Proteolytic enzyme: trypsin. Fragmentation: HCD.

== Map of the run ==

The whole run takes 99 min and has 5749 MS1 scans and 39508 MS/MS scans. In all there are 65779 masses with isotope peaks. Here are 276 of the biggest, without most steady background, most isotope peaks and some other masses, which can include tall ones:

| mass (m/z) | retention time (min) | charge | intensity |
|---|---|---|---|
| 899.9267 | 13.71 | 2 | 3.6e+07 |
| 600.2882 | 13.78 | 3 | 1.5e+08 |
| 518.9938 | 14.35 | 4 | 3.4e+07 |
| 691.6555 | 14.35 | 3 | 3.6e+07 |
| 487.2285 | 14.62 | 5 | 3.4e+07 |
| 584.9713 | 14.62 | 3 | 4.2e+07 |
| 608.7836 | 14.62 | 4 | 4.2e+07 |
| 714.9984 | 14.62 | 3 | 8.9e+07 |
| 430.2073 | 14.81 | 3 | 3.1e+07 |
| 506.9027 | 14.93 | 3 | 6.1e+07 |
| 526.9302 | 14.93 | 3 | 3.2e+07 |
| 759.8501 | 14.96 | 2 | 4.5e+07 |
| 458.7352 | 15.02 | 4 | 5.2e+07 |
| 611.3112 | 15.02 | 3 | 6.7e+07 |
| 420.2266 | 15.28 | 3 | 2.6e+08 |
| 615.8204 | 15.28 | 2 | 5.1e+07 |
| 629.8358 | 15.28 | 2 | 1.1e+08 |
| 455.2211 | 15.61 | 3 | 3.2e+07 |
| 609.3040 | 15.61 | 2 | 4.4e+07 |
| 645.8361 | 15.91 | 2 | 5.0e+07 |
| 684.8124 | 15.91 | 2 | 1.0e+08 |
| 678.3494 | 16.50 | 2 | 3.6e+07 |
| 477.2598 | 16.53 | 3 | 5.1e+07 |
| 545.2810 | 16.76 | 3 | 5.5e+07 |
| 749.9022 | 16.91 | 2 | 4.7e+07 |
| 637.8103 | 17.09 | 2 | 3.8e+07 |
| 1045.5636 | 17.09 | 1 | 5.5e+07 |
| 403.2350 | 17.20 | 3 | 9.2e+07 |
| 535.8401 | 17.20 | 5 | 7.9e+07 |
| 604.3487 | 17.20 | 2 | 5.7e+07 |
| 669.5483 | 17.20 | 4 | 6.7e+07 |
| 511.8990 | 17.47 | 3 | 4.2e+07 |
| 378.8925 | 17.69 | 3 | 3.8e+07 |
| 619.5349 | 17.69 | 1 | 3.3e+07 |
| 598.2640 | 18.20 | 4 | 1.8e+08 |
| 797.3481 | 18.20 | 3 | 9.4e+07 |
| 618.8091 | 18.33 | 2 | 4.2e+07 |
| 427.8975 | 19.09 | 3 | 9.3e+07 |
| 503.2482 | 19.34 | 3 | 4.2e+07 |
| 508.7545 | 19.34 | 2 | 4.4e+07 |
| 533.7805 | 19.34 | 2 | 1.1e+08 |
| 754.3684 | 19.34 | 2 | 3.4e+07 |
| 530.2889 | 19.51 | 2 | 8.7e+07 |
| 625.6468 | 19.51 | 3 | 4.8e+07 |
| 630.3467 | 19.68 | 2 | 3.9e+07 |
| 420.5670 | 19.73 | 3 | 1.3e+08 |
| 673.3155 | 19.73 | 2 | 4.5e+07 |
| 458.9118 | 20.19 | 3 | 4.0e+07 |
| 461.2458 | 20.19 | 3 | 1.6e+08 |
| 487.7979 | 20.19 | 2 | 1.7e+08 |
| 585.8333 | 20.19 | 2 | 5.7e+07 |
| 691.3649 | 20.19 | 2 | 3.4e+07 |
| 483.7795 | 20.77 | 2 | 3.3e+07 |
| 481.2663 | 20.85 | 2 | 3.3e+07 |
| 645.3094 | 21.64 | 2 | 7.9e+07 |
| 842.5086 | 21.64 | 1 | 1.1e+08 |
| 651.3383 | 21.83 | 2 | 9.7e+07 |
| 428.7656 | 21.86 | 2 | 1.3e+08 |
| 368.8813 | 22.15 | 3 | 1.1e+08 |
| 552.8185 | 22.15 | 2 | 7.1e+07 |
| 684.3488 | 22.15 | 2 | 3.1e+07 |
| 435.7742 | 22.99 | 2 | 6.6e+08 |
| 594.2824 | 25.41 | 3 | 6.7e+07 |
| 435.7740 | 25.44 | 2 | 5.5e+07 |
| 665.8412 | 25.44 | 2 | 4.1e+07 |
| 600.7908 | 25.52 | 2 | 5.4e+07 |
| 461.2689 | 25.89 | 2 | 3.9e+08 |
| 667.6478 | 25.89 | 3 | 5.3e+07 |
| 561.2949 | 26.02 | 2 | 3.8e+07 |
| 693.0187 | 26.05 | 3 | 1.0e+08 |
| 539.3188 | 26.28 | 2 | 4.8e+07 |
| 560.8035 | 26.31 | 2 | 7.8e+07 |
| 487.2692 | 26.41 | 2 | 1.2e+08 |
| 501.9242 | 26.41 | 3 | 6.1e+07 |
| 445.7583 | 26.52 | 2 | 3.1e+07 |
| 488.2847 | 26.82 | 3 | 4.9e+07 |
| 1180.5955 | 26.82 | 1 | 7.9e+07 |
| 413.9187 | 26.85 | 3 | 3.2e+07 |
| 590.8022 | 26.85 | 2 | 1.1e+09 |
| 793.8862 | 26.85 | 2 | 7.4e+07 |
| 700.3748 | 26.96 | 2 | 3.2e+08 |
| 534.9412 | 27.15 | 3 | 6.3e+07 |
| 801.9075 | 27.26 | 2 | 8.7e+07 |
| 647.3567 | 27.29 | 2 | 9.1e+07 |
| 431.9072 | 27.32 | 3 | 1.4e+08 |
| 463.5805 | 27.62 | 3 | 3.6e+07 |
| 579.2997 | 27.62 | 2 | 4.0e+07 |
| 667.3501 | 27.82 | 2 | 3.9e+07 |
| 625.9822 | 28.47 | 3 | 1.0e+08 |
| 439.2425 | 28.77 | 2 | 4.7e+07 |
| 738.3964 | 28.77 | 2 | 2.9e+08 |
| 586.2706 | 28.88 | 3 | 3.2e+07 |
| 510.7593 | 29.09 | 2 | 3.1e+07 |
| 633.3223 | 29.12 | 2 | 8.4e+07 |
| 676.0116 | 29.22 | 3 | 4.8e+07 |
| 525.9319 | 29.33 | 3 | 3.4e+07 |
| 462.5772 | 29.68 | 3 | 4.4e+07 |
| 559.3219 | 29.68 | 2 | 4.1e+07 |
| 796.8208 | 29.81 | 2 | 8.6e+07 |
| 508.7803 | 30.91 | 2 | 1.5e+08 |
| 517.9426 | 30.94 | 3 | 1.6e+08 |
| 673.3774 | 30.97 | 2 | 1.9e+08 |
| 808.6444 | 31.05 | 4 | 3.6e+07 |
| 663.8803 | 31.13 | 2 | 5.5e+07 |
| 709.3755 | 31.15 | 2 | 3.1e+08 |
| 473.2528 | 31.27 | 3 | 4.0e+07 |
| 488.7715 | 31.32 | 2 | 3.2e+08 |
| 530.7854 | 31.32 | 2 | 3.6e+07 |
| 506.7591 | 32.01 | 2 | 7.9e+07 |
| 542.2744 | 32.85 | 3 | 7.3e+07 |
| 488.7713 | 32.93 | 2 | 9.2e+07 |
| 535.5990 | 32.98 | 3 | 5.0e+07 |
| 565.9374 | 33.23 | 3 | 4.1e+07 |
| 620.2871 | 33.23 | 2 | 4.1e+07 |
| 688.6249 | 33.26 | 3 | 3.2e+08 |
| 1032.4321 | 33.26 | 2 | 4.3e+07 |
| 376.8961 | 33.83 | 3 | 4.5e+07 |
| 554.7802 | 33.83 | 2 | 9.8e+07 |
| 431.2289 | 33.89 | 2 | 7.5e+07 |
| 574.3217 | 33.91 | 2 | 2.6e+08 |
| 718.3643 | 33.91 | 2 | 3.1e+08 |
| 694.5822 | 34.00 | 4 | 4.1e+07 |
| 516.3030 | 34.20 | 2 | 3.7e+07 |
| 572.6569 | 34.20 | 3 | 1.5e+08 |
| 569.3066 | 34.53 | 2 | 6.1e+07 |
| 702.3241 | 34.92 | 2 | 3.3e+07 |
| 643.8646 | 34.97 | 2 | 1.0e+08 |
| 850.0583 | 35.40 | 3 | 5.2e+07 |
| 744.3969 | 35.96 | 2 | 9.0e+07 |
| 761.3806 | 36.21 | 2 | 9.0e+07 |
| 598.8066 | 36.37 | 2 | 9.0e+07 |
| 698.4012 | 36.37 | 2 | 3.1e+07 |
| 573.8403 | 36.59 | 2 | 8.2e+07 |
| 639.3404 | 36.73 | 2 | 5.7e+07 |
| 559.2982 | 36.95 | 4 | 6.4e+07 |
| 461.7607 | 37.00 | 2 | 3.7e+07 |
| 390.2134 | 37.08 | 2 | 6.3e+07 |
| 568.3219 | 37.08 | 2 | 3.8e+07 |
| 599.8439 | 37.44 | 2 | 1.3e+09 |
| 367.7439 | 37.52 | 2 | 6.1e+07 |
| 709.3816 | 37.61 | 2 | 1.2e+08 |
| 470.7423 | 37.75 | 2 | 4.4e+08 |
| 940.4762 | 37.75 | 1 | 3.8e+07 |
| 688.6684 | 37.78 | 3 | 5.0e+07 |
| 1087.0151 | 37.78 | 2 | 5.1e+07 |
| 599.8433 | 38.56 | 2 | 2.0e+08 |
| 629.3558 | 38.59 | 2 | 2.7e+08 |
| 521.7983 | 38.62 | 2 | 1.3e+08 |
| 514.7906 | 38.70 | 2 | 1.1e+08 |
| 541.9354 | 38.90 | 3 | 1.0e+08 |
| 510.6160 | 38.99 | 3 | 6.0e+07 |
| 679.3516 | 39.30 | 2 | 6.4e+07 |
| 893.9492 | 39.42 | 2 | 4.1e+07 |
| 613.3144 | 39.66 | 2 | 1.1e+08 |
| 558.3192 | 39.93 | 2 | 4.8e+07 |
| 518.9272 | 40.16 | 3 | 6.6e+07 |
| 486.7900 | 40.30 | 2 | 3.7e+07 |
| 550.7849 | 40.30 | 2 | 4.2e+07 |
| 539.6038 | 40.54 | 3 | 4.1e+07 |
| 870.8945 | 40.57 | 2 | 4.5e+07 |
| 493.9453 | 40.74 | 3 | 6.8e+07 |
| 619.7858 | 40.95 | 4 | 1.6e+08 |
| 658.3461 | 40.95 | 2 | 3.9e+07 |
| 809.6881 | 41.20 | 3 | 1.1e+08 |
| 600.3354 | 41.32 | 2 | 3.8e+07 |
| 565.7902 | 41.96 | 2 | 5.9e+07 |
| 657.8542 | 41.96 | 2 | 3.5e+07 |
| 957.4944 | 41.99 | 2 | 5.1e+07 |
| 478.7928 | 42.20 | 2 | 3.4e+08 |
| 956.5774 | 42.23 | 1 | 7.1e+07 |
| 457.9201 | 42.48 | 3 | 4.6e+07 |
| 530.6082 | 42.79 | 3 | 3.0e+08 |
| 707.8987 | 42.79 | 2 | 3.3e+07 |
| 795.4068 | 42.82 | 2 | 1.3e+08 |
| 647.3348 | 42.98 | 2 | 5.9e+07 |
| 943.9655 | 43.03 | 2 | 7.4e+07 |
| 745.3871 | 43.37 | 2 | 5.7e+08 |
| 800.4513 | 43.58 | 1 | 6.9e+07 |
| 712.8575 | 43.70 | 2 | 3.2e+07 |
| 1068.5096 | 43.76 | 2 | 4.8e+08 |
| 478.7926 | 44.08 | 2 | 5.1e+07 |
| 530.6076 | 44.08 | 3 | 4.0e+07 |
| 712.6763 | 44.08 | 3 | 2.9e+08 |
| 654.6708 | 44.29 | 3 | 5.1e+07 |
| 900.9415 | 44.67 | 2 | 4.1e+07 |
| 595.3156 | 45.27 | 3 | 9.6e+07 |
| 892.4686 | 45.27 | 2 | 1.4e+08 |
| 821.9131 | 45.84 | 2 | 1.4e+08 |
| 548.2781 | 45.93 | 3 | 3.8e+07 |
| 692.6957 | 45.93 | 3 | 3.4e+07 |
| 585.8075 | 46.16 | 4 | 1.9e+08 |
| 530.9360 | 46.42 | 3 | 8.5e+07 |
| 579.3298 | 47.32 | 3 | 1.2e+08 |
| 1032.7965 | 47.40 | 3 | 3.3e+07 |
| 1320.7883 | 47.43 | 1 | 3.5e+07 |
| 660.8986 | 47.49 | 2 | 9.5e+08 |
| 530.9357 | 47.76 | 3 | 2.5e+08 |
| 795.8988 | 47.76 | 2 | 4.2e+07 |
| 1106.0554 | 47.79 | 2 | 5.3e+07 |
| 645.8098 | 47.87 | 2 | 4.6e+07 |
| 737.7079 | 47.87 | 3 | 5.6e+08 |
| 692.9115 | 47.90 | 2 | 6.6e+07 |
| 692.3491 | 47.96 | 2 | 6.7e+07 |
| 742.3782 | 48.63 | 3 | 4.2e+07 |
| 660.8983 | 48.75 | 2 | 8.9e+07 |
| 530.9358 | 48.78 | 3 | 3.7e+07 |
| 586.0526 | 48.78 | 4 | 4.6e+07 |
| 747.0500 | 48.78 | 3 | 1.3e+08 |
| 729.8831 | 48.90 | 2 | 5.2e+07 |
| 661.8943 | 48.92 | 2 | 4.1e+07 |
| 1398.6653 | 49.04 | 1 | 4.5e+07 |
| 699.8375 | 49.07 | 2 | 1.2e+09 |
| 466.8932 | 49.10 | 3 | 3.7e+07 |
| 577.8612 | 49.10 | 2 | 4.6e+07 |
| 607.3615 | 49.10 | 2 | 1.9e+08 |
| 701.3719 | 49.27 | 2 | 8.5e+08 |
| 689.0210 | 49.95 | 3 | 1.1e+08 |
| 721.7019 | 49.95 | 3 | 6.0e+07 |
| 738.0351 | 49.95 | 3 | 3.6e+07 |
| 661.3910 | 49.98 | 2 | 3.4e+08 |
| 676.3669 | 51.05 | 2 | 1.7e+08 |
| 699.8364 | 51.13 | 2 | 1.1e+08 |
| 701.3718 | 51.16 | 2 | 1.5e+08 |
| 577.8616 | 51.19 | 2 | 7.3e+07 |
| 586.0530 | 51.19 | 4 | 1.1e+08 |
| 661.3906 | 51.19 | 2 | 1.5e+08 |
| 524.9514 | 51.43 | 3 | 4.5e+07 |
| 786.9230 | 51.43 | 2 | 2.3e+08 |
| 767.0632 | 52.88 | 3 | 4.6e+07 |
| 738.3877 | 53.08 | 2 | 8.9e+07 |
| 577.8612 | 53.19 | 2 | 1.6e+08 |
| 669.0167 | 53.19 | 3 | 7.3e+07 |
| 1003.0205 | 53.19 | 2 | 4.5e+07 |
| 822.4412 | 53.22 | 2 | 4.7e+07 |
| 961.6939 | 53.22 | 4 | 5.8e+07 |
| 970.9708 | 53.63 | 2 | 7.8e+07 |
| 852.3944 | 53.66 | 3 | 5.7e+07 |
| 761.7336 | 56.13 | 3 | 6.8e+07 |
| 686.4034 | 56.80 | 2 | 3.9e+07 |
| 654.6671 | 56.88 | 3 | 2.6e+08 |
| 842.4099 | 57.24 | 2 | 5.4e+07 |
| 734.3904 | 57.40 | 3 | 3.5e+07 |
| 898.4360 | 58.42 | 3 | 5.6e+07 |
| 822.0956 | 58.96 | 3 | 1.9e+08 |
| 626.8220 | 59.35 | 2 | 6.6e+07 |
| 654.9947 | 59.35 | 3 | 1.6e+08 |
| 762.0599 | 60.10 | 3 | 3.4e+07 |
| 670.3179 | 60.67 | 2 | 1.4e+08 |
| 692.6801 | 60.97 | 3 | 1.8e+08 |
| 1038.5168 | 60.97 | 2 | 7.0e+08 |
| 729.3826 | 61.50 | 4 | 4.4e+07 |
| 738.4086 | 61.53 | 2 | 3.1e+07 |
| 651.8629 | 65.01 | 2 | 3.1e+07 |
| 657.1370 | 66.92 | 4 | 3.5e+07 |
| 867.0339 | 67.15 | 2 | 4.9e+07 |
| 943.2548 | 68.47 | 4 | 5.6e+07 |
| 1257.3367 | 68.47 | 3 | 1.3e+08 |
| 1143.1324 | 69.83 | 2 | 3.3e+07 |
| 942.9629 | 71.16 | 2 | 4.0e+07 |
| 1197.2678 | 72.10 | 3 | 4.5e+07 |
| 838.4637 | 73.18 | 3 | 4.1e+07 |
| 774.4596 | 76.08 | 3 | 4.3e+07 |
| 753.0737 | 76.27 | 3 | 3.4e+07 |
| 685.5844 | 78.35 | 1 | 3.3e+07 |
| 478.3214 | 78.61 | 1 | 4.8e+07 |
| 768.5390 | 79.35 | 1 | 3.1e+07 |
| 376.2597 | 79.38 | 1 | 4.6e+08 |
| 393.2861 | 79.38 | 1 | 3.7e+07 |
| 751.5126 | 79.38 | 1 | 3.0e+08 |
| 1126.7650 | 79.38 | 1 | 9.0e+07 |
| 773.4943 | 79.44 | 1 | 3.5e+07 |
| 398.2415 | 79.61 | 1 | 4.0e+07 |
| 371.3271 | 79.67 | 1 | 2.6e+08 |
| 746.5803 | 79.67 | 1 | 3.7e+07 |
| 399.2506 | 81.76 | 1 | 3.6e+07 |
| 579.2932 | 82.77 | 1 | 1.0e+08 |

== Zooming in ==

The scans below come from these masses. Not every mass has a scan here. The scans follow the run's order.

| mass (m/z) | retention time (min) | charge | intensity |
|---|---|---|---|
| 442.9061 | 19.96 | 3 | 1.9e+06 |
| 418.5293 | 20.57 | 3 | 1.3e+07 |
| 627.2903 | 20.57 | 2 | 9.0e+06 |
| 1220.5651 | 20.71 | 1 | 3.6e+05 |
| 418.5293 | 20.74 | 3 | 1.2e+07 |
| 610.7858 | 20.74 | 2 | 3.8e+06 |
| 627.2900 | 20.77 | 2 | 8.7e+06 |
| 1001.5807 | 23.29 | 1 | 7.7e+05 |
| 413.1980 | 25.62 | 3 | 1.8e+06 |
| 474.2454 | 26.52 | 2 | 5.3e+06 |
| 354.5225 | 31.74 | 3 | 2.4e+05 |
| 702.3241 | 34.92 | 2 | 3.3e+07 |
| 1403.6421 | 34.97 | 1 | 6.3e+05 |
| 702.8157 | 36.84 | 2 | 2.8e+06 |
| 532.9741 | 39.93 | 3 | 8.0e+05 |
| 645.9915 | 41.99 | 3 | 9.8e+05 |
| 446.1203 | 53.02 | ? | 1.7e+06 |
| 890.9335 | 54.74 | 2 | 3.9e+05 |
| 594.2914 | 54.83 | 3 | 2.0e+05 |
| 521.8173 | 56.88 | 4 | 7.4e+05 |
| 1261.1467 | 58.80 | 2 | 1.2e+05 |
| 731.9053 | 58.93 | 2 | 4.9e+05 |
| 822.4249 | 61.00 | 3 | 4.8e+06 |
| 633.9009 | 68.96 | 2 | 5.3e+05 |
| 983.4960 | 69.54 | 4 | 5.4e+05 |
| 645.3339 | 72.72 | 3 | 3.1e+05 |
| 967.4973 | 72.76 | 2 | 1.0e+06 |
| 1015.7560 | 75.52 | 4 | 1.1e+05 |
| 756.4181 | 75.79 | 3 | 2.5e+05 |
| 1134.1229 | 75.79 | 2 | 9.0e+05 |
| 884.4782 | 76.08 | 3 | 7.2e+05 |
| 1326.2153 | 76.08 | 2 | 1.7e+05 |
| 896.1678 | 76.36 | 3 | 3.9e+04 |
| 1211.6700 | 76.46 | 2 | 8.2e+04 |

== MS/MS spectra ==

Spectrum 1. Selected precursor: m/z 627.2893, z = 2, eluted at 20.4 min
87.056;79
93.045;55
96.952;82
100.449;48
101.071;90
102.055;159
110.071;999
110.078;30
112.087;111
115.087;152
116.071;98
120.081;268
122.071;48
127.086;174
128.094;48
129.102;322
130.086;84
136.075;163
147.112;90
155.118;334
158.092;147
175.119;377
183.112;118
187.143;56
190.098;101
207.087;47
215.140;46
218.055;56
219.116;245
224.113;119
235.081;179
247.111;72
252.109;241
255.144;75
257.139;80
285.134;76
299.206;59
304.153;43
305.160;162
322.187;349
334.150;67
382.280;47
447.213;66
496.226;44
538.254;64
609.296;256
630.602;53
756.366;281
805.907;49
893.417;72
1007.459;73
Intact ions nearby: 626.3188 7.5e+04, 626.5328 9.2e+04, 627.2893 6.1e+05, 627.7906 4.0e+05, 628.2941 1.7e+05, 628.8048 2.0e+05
Sequence: M(+15.99)VNHFASEFR (99%)
Interpreted peaks:
  87.056 Imm-N
  102.055 Imm-E
  110.071 Imm-H
  112.087 Imm-R-NH3
  120.081 Imm-F
  158.092 y1-NH3
  175.119 y1
  183.112 b2-CH4SO
  219.116 a2
  224.113 int NH-CO
  247.111 b2
  252.109 int NH
  257.139 int HF-CO
  285.134 int HF
  305.160 y2-NH3
  322.187 y2
  447.213 y7++
  538.254 y4
  609.296 y5
  756.366 y6
  893.417 y7
  1007.459 y8

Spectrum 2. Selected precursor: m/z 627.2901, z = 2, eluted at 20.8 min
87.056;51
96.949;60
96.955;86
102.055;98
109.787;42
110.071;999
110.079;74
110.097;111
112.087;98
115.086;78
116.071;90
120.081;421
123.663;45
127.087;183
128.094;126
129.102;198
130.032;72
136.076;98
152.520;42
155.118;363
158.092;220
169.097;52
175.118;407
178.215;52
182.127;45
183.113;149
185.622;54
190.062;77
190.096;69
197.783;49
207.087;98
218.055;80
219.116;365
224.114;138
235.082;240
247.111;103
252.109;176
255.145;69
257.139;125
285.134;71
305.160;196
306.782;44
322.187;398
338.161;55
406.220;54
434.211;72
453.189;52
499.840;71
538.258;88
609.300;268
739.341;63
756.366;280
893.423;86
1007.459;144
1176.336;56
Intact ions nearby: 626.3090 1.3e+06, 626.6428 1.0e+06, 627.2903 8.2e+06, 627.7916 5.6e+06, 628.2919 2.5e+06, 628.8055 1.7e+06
Same precursor as scan 1 and at about the same time. Recurring here: scan 1's b2, y1, y2, y4, y5, y6, y7 and y8.
Sequence: M(+15.99)VNHFASEFR (99%)
Interpreted peaks:
  87.056 Imm-N
  102.055 Imm-E
  110.071 Imm-H
  112.087 Imm-R-NH3
  120.081 Imm-F
  158.092 y1-NH3
  175.118 y1
  183.113 b2-CH4SO
  219.116 a2
  224.114 int NH-CO
  247.111 b2
  252.109 int NH
  257.139 int HF-CO
  285.134 int HF
  305.160 y2-NH3
  322.187 y2
  434.211 b4-CH4SO
  538.258 y4
  609.300 y5
  739.341 y6-NH3
  756.366 y6
  893.423 y7
  1007.459 y8

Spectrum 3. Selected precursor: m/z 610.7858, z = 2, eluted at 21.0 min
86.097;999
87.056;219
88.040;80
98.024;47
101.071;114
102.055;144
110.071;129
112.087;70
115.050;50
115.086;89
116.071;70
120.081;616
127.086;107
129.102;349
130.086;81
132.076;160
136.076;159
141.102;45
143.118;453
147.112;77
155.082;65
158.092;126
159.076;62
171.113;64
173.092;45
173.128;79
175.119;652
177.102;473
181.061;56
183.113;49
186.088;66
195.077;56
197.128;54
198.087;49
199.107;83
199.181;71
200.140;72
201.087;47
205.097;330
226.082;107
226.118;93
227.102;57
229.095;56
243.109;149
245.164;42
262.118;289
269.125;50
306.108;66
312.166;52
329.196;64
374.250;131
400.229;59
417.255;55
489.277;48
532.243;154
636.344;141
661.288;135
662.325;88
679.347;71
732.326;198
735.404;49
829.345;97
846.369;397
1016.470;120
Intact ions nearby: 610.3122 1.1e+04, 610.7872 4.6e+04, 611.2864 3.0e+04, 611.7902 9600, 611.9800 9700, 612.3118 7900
Sequence: GFGINAENNER (99%)
Interpreted peaks:
  86.097 Imm-L/I
  87.056 Imm-N
  102.055 Imm-E
  112.087 Imm-R-NH3
  120.081 Imm-F
  143.118 int GI-CO
  158.092 y1-NH3
  171.113 int GI
  173.092 int AE-CO
  175.119 y1
  177.102 a2
  186.088 int NA
  201.087 int AE
  205.097 b2
  262.118 b3
  532.243 y4
  661.288 y5
  732.326 y6
  829.345 y7-NH3
  846.369 y7
  1016.470 y9

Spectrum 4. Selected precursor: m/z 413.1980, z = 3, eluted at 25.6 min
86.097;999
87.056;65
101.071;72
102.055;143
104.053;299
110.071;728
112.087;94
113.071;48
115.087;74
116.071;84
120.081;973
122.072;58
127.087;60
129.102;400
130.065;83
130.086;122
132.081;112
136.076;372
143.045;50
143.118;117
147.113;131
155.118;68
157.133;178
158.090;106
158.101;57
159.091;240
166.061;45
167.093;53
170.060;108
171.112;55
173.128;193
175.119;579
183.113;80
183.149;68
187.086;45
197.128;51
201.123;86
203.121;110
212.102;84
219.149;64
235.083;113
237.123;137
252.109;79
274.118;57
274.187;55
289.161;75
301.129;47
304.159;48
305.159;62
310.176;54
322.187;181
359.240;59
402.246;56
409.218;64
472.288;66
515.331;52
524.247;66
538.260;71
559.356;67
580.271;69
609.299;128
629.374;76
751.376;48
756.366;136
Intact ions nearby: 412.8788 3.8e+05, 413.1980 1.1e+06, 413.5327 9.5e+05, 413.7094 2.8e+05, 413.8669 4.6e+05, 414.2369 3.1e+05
Compared with scan 1, this peptide measures about 15.99 Da lighter. Shared peaks include that scan's y1, y2, y4, y5 and y6.
Sequence: MVNHFASEFR (99%)
Interpreted peaks:
  87.056 Imm-N
  102.055 Imm-E
  104.053 Imm-M
  110.071 Imm-H
  112.087 Imm-R-NH3
  120.081 Imm-F
  158.090 y1-NH3
  175.119 y1
  203.121 a2
  322.187 y2
  538.260 y4
  609.299 y5
  756.366 y6

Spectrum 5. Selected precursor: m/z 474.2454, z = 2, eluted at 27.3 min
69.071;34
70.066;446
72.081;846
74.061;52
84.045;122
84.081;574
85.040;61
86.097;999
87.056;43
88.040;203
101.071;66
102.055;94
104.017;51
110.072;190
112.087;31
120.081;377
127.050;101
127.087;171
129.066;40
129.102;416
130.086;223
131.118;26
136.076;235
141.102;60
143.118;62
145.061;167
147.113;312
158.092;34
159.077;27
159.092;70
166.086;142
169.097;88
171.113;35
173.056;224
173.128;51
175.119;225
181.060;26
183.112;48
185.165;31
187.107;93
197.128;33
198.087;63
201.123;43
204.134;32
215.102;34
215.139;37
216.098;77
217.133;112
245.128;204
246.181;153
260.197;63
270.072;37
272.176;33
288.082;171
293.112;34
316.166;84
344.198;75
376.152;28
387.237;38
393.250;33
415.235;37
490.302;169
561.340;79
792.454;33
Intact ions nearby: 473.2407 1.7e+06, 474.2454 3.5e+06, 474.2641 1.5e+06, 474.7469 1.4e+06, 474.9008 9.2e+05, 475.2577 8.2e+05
Sequence: DGDVAPFVK (99%)
Interpreted peaks:
  70.066 Imm-P
  72.081 Imm-V
  84.081 Imm-K-NH3
  88.040 a1
  120.081 Imm-F
  129.102 y1-H2O
  130.086 y1-NH3
  145.061 a2
  147.113 y1
  173.056 b2
  246.181 y2
  270.072 b3-H2O
  288.082 b3
  316.166 int APF
  344.198 int PFV
  393.250 y3
  415.235 int VAPF
  490.302 y4
  561.340 y5

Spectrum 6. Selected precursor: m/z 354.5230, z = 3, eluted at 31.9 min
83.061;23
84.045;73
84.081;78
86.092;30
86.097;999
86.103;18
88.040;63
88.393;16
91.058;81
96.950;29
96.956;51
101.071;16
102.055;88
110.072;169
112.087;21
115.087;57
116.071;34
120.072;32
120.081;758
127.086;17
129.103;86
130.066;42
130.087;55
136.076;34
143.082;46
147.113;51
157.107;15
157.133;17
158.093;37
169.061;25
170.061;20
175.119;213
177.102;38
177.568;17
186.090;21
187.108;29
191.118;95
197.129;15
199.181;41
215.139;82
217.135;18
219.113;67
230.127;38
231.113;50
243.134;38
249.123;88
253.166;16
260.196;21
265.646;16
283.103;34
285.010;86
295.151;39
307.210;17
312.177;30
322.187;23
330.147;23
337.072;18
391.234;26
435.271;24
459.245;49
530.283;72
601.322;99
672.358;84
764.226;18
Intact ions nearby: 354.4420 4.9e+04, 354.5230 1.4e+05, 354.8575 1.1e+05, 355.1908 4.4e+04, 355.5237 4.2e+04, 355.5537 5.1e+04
Sequence: LEFAAAFHR (99%)
Interpreted peaks:
  84.045 Imm-E-H2O
  86.097 Imm-L/I
  102.055 Imm-E
  110.072 Imm-H
  112.087 Imm-R-NH3
  115.087 int AA-CO
  120.081 Imm-F
  143.082 int AA
  157.107 y1-H2O
  158.093 y1-NH3
  175.119 y1
  191.118 int FA-CO
  215.139 a2
  219.113 int FA
  230.127 y3++
  243.134 b2
  265.646 y4++
  295.151 y2-NH3
  312.177 y2
  459.245 y3
  530.283 y4
  601.322 y5
  672.358 y6

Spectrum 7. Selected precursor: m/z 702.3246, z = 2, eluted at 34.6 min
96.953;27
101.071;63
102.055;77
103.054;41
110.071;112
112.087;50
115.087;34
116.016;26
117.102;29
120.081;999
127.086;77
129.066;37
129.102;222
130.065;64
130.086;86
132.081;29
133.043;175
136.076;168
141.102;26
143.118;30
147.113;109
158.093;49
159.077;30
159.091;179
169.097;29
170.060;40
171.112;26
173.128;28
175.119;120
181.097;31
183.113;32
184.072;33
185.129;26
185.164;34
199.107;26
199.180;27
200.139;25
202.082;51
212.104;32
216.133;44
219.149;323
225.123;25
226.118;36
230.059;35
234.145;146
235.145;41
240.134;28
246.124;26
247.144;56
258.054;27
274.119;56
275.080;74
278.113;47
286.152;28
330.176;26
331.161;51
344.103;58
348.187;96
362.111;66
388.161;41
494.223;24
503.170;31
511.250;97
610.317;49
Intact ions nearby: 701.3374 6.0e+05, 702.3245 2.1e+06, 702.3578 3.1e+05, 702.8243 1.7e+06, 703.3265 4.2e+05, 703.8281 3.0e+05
Sequence: FVC(+57.02)NSWVYNSK (99%)
Interpreted peaks:
  120.081 Imm-F
  129.102 y1-H2O
  130.086 y1-NH3
  133.043 Imm-C(cam)
  136.076 Imm-Y
  147.113 y1
  159.091 Imm-W
  184.072 int NS-H2O
  202.082 int NS
  216.133 y2-H2O
  219.149 a2
  234.145 y2
  246.124 int SW-CO
  247.144 b2
  274.119 int SW
  275.080 int C(+57.02)N
  278.113 int YN
  286.152 int WV
  330.176 y3-H2O
  331.161 y3-NH3
  344.103 int C(+57.02)NS-H2O
  348.187 y3
  362.111 int C(+57.02)NS
  388.161 int NSW
  494.223 y4-NH3
  511.250 y4
  610.317 y5

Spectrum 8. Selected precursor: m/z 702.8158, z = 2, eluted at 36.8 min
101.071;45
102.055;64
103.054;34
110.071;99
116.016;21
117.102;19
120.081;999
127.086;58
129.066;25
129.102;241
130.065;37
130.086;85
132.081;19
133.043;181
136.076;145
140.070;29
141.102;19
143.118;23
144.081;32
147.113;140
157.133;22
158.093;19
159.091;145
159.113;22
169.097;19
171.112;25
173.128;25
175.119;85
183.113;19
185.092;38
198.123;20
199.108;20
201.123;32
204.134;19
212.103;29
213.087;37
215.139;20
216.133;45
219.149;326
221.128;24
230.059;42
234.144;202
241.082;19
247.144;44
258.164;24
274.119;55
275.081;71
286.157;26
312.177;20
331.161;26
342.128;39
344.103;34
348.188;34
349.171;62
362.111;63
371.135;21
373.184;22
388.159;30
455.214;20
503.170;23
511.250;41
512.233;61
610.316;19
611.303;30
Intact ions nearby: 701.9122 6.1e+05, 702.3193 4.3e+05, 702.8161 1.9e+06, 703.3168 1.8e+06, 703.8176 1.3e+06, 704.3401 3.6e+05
Compared with scan 7, this peptide measures about 0.98 Da heavier. The peaks in common include that scan's b2, y1 and y2. Shifted by that mass: that scan's y3 to 349.171, y4 to 512.233, y5 to 611.303.
Sequence: FVC(+57.02)NSWVYN(+0.98)SK (85%) / FVC(+57.02)N(+0.98)SWVYNSK (10%)
Interpreted peaks, taking the likeliest candidate:
  120.081 Imm-F
  129.102 y1-H2O
  130.086 y1-NH3
  133.043 Imm-C(cam)
  136.076 Imm-Y
  147.113 y1
  159.091 Imm-W
  216.133 y2-H2O
  219.149 a2
  234.144 y2
  247.144 b2
  274.119 int SW
  275.081 int C(+57.02)N
  331.161 y3-H2O
  344.103 int C(+57.02)NS-H2O
  349.171 y3
  362.111 int C(+57.02)NS
  373.184 int SWV
  388.159 int NSW
  512.233 y4
  611.303 y5

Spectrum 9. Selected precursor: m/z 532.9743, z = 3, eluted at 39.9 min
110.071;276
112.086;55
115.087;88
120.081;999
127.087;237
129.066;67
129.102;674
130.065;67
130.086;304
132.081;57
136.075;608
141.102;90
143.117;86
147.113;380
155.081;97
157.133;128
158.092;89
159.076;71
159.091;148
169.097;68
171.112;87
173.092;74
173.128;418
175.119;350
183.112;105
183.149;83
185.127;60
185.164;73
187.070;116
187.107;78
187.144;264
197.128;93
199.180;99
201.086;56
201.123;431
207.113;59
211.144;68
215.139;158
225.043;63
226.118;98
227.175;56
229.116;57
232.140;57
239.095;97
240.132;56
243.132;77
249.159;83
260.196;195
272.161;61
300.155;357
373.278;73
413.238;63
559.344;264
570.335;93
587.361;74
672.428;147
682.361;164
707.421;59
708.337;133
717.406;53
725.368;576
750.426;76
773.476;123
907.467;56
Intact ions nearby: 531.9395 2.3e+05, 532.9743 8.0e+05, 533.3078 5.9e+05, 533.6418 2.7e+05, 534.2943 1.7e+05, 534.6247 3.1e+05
Sequence: RPK(+43.01)AGGDVTLGELLK (70%) / (+43.01)-RPKAGGDVTLGELLK (10%) / other (20%)
Interpreted peaks, taking the likeliest candidate:
  112.086 Imm-R-NH3
  129.102 y1-H2O
  130.086 y1-NH3
  147.113 y1
  187.144 y3++
  260.196 y2
  272.161 int TLG
  300.155 int LGE
  373.278 y3
  413.238 int LGEL
  559.344 y5
  672.428 y6
  708.337 b7-NH3
  725.368 b7
  773.476 y7
  907.467 b9-H2O

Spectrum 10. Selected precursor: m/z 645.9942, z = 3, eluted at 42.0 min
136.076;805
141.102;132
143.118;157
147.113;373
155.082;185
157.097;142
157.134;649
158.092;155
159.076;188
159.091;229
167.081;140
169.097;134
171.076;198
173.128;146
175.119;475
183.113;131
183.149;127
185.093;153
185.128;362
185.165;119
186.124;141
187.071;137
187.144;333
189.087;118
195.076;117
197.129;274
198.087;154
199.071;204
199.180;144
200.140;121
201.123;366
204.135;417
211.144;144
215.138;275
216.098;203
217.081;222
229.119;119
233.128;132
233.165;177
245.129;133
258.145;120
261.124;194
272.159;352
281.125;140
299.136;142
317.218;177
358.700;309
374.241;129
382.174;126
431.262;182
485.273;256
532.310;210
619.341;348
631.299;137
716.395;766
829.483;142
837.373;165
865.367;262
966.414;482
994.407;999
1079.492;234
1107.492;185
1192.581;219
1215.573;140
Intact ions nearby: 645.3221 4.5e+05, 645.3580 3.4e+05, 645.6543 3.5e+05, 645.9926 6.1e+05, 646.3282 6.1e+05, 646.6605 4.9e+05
Sequence: ASQLQEGEEILPSTGGIGK and a sodium ion in place of a proton (+21.982 Da), position not fixed by the fragments (90%)
Interpreted peaks:
  147.113 y1
  159.076 b2
  186.124 y2-H2O
  198.087 int TGG-H2O
  204.135 y2
  216.098 int TGG
  258.145 y6-NH3++
  317.218 y3
  358.700 y8++
  374.241 y4
  431.262 y5
  532.310 y6
  619.341 y7
  716.395 y8
  829.483 y9
  837.373 a8
  865.367 b8
  966.414 a9
  994.407 b9
  1079.492 a10
  1107.492 b10

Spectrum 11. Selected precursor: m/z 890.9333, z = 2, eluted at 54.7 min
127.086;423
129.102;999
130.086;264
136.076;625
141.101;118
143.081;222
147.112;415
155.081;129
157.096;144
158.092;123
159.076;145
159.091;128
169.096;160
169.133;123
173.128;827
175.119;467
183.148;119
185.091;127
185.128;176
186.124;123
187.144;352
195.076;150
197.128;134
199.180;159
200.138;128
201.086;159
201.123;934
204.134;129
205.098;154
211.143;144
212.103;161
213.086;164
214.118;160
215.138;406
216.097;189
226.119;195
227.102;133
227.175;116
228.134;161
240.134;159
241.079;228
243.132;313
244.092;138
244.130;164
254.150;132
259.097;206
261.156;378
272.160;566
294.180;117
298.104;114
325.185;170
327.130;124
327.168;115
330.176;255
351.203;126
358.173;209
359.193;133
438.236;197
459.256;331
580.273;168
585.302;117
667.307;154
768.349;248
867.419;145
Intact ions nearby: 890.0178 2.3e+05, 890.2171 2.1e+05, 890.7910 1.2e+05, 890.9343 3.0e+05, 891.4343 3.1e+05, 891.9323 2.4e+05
Sequence: SLAAAEEEIVTSGFDNK (99%)
Interpreted peaks:
  129.102 y1-H2O
  130.086 y1-NH3
  147.112 y1
  173.128 a2
  201.123 b2
  214.118 int AAA
  244.130 y2-NH3
  254.150 b3-H2O
  261.156 y2
  272.160 b3
  325.185 b4-H2O
  358.173 y3-H2O
  580.273 y5
  667.307 y6
  768.349 y7
  867.419 y8

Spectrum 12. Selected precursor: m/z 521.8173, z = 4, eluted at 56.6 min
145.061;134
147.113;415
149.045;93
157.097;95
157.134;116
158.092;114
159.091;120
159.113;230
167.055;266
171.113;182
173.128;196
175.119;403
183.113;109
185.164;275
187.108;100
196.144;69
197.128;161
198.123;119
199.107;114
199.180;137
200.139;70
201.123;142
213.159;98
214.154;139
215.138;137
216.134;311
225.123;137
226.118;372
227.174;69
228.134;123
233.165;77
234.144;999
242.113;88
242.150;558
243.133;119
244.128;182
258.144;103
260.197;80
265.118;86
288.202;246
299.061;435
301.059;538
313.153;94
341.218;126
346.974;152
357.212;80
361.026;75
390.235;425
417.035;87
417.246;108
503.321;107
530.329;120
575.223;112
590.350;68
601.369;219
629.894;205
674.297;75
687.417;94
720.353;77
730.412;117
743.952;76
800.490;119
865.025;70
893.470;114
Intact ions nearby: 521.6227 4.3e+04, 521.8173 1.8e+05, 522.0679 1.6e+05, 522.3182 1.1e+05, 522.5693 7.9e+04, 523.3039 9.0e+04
Sequence: GSVLQILDKRIVATSLGVSK (99%)
Interpreted peaks:
  145.061 b2
  147.113 y1
  187.108 y4-NH3++
  216.134 a3
  226.118 b3-H2O
  234.144 y2
  244.128 b3
  258.144 int SLG
  341.218 int VLQ
  357.212 b4
  390.235 y4
  503.321 y5
  590.350 y6
  629.894 y12++
  743.952 y14++
  800.490 y15++

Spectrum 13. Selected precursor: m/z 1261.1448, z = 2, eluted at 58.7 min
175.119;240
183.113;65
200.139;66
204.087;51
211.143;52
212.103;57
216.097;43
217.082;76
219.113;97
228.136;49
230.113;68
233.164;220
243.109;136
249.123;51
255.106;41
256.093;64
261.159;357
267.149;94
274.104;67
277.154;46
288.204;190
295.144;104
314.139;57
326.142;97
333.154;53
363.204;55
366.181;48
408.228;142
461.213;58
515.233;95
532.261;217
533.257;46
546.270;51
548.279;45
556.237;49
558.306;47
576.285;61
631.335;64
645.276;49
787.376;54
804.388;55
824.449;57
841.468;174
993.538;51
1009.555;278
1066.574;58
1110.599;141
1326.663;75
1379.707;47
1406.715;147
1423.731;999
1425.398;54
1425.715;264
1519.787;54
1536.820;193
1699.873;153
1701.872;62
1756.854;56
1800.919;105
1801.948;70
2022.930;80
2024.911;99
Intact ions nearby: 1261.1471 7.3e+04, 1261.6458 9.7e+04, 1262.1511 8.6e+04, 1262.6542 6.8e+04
Sequence: IFFANQTYLPSETPAPLVH(+57.02)YR (75%) / other (25%)
Interpreted peaks:
  175.119 y1
  211.143 int LP
  212.103 int QT-H2O
  217.082 int SE
  219.113 int FA
  230.113 int QT
  233.164 a2
  243.109 int NQ
  261.159 b2
  267.149 int FF-CO
  277.154 int YL
  295.144 int FF
  333.154 int FAN
  366.181 int FFA
  408.228 b3
  461.213 int FANQ
  515.233 y3-NH3
  532.261 y3
  576.285 b5-NH3
  631.335 y4
  824.449 y6-NH3
  841.468 y6
  1009.555 y8
  1110.599 y9
  1326.663 y11
  1406.715 y12-NH3
  1423.731 y12
  1519.787 y13-NH3
  1536.820 y13
  1699.873 y14
  1800.919 y15

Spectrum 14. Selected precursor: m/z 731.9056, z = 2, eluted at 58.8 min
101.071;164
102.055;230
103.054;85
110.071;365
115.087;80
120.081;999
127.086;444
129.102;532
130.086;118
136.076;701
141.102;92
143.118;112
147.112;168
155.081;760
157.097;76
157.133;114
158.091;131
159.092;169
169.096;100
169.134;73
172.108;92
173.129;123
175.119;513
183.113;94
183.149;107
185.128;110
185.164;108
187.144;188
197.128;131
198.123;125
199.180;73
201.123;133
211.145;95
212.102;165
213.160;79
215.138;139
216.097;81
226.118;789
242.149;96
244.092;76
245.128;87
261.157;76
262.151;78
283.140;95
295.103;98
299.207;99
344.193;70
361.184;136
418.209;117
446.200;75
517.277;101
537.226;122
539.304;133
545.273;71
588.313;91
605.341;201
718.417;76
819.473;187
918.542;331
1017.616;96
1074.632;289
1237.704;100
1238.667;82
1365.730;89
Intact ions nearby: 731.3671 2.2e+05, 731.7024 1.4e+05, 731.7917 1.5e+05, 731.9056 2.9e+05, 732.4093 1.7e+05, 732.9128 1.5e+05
Sequence: PGAYGVVTLPFSVR (99%)
Interpreted peaks:
  120.081 Imm-F
  127.086 a2
  129.102 int GV-CO
  136.076 Imm-Y
  155.081 b2
  157.097 int GV
  158.091 y1-NH3
  173.129 int VT-CO
  175.119 y1
  183.113 int VT-H2O
  183.149 int LP-CO
  187.144 int TL-CO
  197.128 int TL-H2O
  198.123 a3
  201.123 int VT
  211.145 int LP
  215.138 int TL
  226.118 b3
  245.128 int PF
  344.193 y3-NH3
  418.209 a5
  446.200 b5
  517.277 a6
  545.273 b6
  588.313 y5-NH3
  605.341 y5
  718.417 y6
  819.473 y7
  918.542 y8
  1017.616 y9
  1074.632 y10
  1237.704 y11

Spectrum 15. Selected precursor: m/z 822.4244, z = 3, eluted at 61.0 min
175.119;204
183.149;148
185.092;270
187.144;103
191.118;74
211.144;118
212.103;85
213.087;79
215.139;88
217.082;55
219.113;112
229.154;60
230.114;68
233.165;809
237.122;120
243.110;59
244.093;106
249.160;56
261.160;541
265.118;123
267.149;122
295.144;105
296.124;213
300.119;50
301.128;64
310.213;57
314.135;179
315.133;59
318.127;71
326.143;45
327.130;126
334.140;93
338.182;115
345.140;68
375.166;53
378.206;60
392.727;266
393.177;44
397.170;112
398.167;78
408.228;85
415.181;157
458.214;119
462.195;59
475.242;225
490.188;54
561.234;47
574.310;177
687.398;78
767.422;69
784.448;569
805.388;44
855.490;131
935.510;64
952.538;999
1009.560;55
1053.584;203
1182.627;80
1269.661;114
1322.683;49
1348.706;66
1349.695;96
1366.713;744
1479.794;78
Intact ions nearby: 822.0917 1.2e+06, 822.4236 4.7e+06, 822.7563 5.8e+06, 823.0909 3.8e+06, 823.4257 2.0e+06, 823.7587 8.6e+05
Sequence: IFFAN(+0.98)QTYLPSETPAPLVHYR (60%) / IFFANQ(+0.98)TYLPSETPAPLVHYR (30%)
Interpreted peaks, taking the likeliest candidate:
  175.119 y1
  183.149 int LP-CO
  185.092 int PS
  191.118 int FA-CO
  211.144 int LP
  212.103 int QT-H2O
  217.082 int SE
  219.113 int FA
  230.114 int QT
  233.165 a2
  237.122 int TY-CO
  244.093 int N(+0.98)Q
  261.160 b2
  265.118 int TY
  267.149 int FF-CO
  295.144 int FF
  296.124 int PSE-H2O
  300.119 int SET-H2O
  301.128 int HY
  310.213 int PLV
  314.135 int PSE
  318.127 int SET
  327.130 int N(+0.98)QT-H2O
  334.140 int FAN(+0.98)
  338.182 y2
  345.140 int N(+0.98)QT
  375.166 int QTY-H2O
  378.206 int TYL
  392.727 y6++
  393.177 int QTY
  408.228 b3
  415.181 int PSET
  458.214 y3-NH3
  462.195 int FAN(+0.98)Q
  475.242 y3
  574.310 y4
  687.398 y5
  767.422 y6-NH3
  784.448 y6
  805.388 b7-H2O
  855.490 y7
  935.510 y8-NH3
  952.538 y8
  1053.584 y9
  1182.627 y10
  1269.661 y11
  1348.706 y12-H2O
  1349.695 y12-NH3
  1366.713 y12
  1479.794 y13

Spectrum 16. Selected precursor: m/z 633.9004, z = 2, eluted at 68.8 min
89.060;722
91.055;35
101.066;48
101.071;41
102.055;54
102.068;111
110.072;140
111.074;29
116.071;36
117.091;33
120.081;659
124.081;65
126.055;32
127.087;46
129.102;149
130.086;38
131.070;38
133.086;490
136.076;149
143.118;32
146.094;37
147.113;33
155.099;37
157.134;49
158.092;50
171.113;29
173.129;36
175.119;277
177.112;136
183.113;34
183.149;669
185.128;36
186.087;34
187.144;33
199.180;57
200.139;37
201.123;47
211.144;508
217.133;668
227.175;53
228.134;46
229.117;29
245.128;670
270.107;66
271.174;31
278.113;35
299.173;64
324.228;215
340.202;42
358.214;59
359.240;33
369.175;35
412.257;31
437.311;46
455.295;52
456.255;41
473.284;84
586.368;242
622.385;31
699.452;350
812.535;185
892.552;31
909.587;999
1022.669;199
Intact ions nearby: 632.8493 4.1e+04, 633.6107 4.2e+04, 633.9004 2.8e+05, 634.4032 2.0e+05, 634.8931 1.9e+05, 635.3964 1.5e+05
Sequence: FPLPLIINALR (99%)
Interpreted peaks:
  120.081 Imm-F
  157.134 int AL-CO
  158.092 y1-NH3
  175.119 y1
  183.149 int PL-CO
  185.128 int AL
  186.087 int NA
  199.180 int LI-CO
  200.139 int IN-CO
  211.144 int PL
  217.133 a2
  227.175 int LI
  228.134 int IN
  245.128 b2
  271.174 y2-NH3
  299.173 int INA
  324.228 int LPL
  340.202 b3-H2O
  358.214 b3
  359.240 y3
  412.257 int IINA
  437.311 int LPLI
  455.295 y8++
  456.255 y4-NH3
  473.284 y4
  586.368 y5
  699.452 y6
  812.535 y7
  909.587 y8
  1022.669 y9

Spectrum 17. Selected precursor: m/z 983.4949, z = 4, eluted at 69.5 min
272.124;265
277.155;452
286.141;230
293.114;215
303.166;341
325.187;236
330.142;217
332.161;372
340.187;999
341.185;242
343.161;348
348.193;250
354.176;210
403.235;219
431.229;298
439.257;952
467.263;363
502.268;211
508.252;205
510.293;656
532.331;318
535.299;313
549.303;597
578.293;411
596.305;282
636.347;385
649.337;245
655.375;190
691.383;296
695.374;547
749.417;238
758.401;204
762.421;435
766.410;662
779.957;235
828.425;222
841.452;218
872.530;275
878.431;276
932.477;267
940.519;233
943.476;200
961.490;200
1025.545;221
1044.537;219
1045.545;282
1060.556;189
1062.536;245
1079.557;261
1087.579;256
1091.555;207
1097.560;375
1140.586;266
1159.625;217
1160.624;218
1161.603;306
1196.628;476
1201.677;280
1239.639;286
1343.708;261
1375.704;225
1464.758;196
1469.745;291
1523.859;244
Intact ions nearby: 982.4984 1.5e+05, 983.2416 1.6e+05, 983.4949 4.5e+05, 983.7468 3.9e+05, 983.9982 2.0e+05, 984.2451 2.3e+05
Sequence: AGQPIEVAPSFVFLASNQC(+57.02)SSYITGQVLHPNGGTVVNA via the M+1 peak (85%) / other (15%)
Interpreted peaks:
  286.141 y3-NH3
  303.166 y3
  330.142 int SNQ
  332.161 int PSF
  340.187 int PIE
  354.176 b4
  431.229 int PSFV
  439.257 int PIEV
  467.263 b5
  510.293 int PIEVA
  578.293 b6-H2O
  596.305 b6
  691.383 int PSFVFL
  695.374 b7
  766.410 b8
  828.425 y9
  932.477 b10-H2O
  1060.556 y11-H2O
  1079.557 b11-H2O
  1097.560 b11
  1159.625 y12-H2O
  1160.624 y12-NH3
  1196.628 b12
  1343.708 b13

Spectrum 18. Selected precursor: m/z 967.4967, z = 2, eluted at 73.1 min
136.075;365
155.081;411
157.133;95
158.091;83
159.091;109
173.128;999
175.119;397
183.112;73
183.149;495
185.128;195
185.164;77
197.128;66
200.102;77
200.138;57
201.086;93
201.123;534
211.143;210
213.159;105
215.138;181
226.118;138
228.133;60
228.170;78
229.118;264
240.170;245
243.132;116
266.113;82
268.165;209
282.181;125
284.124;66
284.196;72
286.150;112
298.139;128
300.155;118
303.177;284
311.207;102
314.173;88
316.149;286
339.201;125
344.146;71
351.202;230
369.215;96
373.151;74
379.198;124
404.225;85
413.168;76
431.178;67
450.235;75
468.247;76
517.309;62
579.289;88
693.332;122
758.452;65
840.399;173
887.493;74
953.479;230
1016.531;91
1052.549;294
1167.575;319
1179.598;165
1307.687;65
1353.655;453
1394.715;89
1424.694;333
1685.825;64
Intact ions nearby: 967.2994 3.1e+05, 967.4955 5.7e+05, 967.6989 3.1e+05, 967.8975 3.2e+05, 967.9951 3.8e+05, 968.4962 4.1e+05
Sequence: LEGPIAWDVLFNFEQR (99%)
Interpreted peaks:
  158.091 y1-NH3
  159.091 Imm-W
  175.119 y1
  215.138 a2
  243.132 b2
  266.113 int EGP-H2O
  268.165 int GPI
  282.181 int PIA
  284.124 int EGP
  286.150 y2-NH3
  300.155 b3
  303.177 y2
  339.201 int GPIA
  373.151 int AWD
  379.198 b4-H2O
  579.289 y4
  693.332 y5
  840.399 y6
  953.479 y7
  1052.549 y8
  1167.575 y9
  1353.655 y10
  1424.694 y11

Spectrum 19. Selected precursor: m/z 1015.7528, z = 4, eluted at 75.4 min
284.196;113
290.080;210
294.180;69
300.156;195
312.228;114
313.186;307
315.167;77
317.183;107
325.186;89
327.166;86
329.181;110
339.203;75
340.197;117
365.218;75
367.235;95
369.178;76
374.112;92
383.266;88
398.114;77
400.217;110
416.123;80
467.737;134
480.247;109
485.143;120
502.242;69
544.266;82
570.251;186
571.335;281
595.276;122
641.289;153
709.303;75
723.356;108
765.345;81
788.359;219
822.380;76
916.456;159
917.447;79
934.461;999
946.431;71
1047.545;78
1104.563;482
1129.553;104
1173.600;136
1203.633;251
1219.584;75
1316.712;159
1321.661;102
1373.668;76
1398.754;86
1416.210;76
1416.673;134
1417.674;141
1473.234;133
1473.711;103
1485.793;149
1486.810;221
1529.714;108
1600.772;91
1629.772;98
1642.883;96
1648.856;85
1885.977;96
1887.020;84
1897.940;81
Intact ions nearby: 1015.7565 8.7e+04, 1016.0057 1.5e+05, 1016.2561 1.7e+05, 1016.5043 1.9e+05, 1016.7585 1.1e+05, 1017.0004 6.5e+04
Sequence: AVEC(+57.02)SGSIQAIISAFEC(+57.02)VHDGWGVAVLVGIPNKDDAFK (90%)
Interpreted peaks:
  284.196 int AVL
  294.180 y2
  300.156 b3
  312.228 int VLV
  313.186 int IQA
  325.186 int IPN
  329.181 int SIQ
  340.197 int PNK
  365.218 y3
  367.235 int VGIP
  383.266 int VAVL
  400.217 int SIQA
  467.737 y8++
  480.247 y4
  544.266 y10-NH3++
  570.251 int PNKDD
  595.276 y5
  641.289 int PNKDDA
  723.356 y6
  916.456 y8-H2O
  917.447 y8-NH3
  934.461 y8
  1047.545 y9
  1104.563 y10
  1203.633 y11
  1316.712 y12
  1398.754 y13-NH3
  1416.210 y26++
  1486.810 y14

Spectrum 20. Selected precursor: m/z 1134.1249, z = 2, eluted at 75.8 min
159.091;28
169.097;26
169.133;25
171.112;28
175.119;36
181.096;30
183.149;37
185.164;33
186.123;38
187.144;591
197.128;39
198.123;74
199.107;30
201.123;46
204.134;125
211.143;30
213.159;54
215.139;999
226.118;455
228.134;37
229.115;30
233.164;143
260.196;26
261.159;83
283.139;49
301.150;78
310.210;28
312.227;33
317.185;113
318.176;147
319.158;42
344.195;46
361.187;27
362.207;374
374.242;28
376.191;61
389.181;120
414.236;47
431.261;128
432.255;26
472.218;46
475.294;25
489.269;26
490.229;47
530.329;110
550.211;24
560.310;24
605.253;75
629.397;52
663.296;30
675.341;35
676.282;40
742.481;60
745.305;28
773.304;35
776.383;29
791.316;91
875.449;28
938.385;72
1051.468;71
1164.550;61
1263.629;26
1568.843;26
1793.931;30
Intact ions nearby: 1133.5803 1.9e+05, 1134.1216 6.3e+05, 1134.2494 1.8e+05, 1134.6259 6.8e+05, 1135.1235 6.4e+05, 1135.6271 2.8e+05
Sequence: TLFLPQYTDADFILVVLNGK (90%)
Interpreted peaks:
  183.149 int LP-CO
  185.164 int LV-CO
  186.123 y2-H2O
  187.144 a2
  197.128 b2-H2O
  198.123 int PQ-CO
  204.134 y2
  211.143 int LP
  213.159 int LV
  215.139 b2
  226.118 int PQ
  228.134 int LN
  233.164 int LF-CO
  261.159 int LF
  301.150 y3-NH3
  312.227 int LVV
  318.176 y3
  344.195 b3-H2O
  362.207 b3
  374.242 int LFL
  389.181 int PQY
  414.236 y4-NH3
  431.261 y4
  475.294 b4
  489.269 int DFIL
  490.229 int PQYT
  530.329 y5
  605.253 int PQYTD
  629.397 y6
  742.481 y7

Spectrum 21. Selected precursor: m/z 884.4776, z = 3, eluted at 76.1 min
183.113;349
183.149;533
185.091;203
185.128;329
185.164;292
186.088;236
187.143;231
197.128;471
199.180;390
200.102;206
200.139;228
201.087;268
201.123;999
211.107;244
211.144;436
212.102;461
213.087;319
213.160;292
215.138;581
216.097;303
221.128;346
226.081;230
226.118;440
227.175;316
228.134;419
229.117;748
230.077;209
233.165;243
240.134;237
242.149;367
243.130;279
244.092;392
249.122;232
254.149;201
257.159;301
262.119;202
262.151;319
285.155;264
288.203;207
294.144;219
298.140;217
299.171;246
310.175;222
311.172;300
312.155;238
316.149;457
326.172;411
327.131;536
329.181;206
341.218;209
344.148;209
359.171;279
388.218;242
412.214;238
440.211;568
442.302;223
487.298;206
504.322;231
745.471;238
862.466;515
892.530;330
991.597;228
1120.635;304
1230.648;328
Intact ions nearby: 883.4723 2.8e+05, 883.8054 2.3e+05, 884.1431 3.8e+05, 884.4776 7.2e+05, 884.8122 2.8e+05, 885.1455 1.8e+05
Sequence: LPPPVLQFVEVTFGYTPDNLIYK via the M+1 peak (90%)
Interpreted peaks:
  183.149 a2
  211.144 b2
  310.175 y2
  504.322 b5
  862.466 y7
  892.530 b8
  991.597 b9
  1120.635 b10

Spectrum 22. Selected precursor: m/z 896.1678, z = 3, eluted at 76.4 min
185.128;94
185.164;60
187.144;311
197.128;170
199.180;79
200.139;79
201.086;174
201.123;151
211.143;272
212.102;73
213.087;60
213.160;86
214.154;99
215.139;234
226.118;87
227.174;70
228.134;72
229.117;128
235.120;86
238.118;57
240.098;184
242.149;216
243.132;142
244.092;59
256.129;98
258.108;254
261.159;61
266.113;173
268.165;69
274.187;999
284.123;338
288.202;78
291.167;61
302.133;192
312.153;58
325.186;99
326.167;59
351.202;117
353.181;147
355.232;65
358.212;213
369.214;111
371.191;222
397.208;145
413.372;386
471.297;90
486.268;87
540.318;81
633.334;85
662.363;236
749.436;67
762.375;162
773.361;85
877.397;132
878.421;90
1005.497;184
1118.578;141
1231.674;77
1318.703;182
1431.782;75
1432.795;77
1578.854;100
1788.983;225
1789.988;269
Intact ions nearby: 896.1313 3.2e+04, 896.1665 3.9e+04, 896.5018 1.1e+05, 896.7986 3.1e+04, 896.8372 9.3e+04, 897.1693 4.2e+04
Sequence: EATIEQLLPIFLSLLKDEFPDVR (90%)
Interpreted peaks:
  201.086 b2
  274.187 y2
  284.123 b3-H2O
  302.133 b3
  312.153 int PDV
  353.181 int IEQ-H2O
  355.232 int QLL
  358.212 int PIF
  371.191 int IEQ
  397.208 b4-H2O
  471.297 int LPIF
  486.268 y4
  633.334 y5
  762.375 y6
  877.397 y7
  1005.497 y8
  1118.578 y9
  1231.674 y10
  1318.703 y11
  1431.782 y12
  1432.795 y12 isotope
  1578.854 y13
  1788.983 y15
  1789.988 y15 isotope

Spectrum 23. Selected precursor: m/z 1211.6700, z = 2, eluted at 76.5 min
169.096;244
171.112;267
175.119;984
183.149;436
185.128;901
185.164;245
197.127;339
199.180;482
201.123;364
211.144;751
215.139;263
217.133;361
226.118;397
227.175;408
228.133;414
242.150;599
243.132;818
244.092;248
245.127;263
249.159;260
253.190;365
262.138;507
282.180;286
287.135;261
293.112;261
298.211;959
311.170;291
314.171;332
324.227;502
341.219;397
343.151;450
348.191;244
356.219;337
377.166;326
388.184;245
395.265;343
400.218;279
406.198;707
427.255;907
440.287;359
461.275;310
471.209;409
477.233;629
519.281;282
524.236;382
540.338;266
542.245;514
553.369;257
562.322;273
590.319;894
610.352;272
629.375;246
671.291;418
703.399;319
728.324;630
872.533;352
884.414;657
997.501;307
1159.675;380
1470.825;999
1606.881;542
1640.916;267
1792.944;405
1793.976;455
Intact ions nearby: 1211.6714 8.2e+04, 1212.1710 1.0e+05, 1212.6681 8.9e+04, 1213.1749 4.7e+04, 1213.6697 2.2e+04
Sequence: LAIIEYIPLLASQLGVGFFDDK (98%)
Interpreted peaks:
  185.128 b2
  262.138 y2
  287.135 int ASQ
  298.211 b3
  324.227 int IPL
  356.219 int IIE
  377.166 y3
  388.184 int IEY-H2O
  395.265 int PLLA
  400.218 int LASQ
  406.198 int IEY
  427.255 int AIIE
  519.281 int IIEY
  524.236 y4
  540.338 b5
  610.352 int PLLASQ
  703.399 b6
  728.324 y6
  884.414 y8
  997.501 y9

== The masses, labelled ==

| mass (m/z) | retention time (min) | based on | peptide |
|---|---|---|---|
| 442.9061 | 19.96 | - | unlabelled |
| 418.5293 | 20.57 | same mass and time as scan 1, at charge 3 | M(+15.99)VNHFASEFR |
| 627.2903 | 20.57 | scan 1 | M(+15.99)VNHFASEFR |
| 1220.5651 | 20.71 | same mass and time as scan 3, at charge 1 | GFGINAENNER |
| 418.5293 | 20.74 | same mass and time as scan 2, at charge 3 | M(+15.99)VNHFASEFR |
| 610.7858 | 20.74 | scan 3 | GFGINAENNER |
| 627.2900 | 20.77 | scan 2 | M(+15.99)VNHFASEFR |
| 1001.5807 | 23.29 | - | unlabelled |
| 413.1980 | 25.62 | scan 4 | MVNHFASEFR |
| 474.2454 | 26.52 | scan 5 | DGDVAPFVK |
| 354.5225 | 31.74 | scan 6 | LEFAAAFHR |
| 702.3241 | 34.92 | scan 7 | FVC(+57.02)NSWVYNSK |
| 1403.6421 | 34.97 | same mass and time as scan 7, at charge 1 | FVC(+57.02)NSWVYNSK |
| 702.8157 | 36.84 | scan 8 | FVC(+57.02)NSWVYN(+0.98)SK (site uncertain) |
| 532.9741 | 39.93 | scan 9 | RPK(+43.01)AGGDVTLGELLK (uncertain) |
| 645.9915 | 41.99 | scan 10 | ASQLQEGEEILPSTGGIGK and a sodium ion in place of a proton (+21.982 Da), position not fixed by the fragments |
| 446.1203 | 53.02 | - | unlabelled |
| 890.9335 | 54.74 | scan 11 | SLAAAEEEIVTSGFDNK |
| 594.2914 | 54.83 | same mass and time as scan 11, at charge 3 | SLAAAEEEIVTSGFDNK |
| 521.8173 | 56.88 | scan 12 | GSVLQILDKRIVATSLGVSK |
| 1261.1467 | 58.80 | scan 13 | IFFANQTYLPSETPAPLVH(+57.02)YR (uncertain) |
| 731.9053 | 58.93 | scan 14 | PGAYGVVTLPFSVR |
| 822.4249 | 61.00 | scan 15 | IFFAN(+0.98)QTYLPSETPAPLVHYR (site uncertain) |
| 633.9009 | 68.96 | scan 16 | FPLPLIINALR |
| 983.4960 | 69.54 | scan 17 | AGQPIEVAPSFVFLASNQC(+57.02)SSYITGQVLHPNGGTVVNA via the M+1 peak |
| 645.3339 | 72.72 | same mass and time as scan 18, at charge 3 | LEGPIAWDVLFNFEQR |
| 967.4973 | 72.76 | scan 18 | LEGPIAWDVLFNFEQR |
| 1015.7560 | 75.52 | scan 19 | AVEC(+57.02)SGSIQAIISAFEC(+57.02)VHDGWGVAVLVGIPNKDDAFK |
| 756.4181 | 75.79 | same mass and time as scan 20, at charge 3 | TLFLPQYTDADFILVVLNGK |
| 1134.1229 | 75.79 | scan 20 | TLFLPQYTDADFILVVLNGK |
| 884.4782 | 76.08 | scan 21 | LPPPVLQFVEVTFGYTPDNLIYK via the M+1 peak |
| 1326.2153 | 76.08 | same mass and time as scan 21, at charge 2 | LPPPVLQFVEVTFGYTPDNLIYK via the M+1 peak |
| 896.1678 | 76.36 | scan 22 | EATIEQLLPIFLSLLKDEFPDVR |
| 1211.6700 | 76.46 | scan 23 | LAIIEYIPLLASQLGVGFFDDK |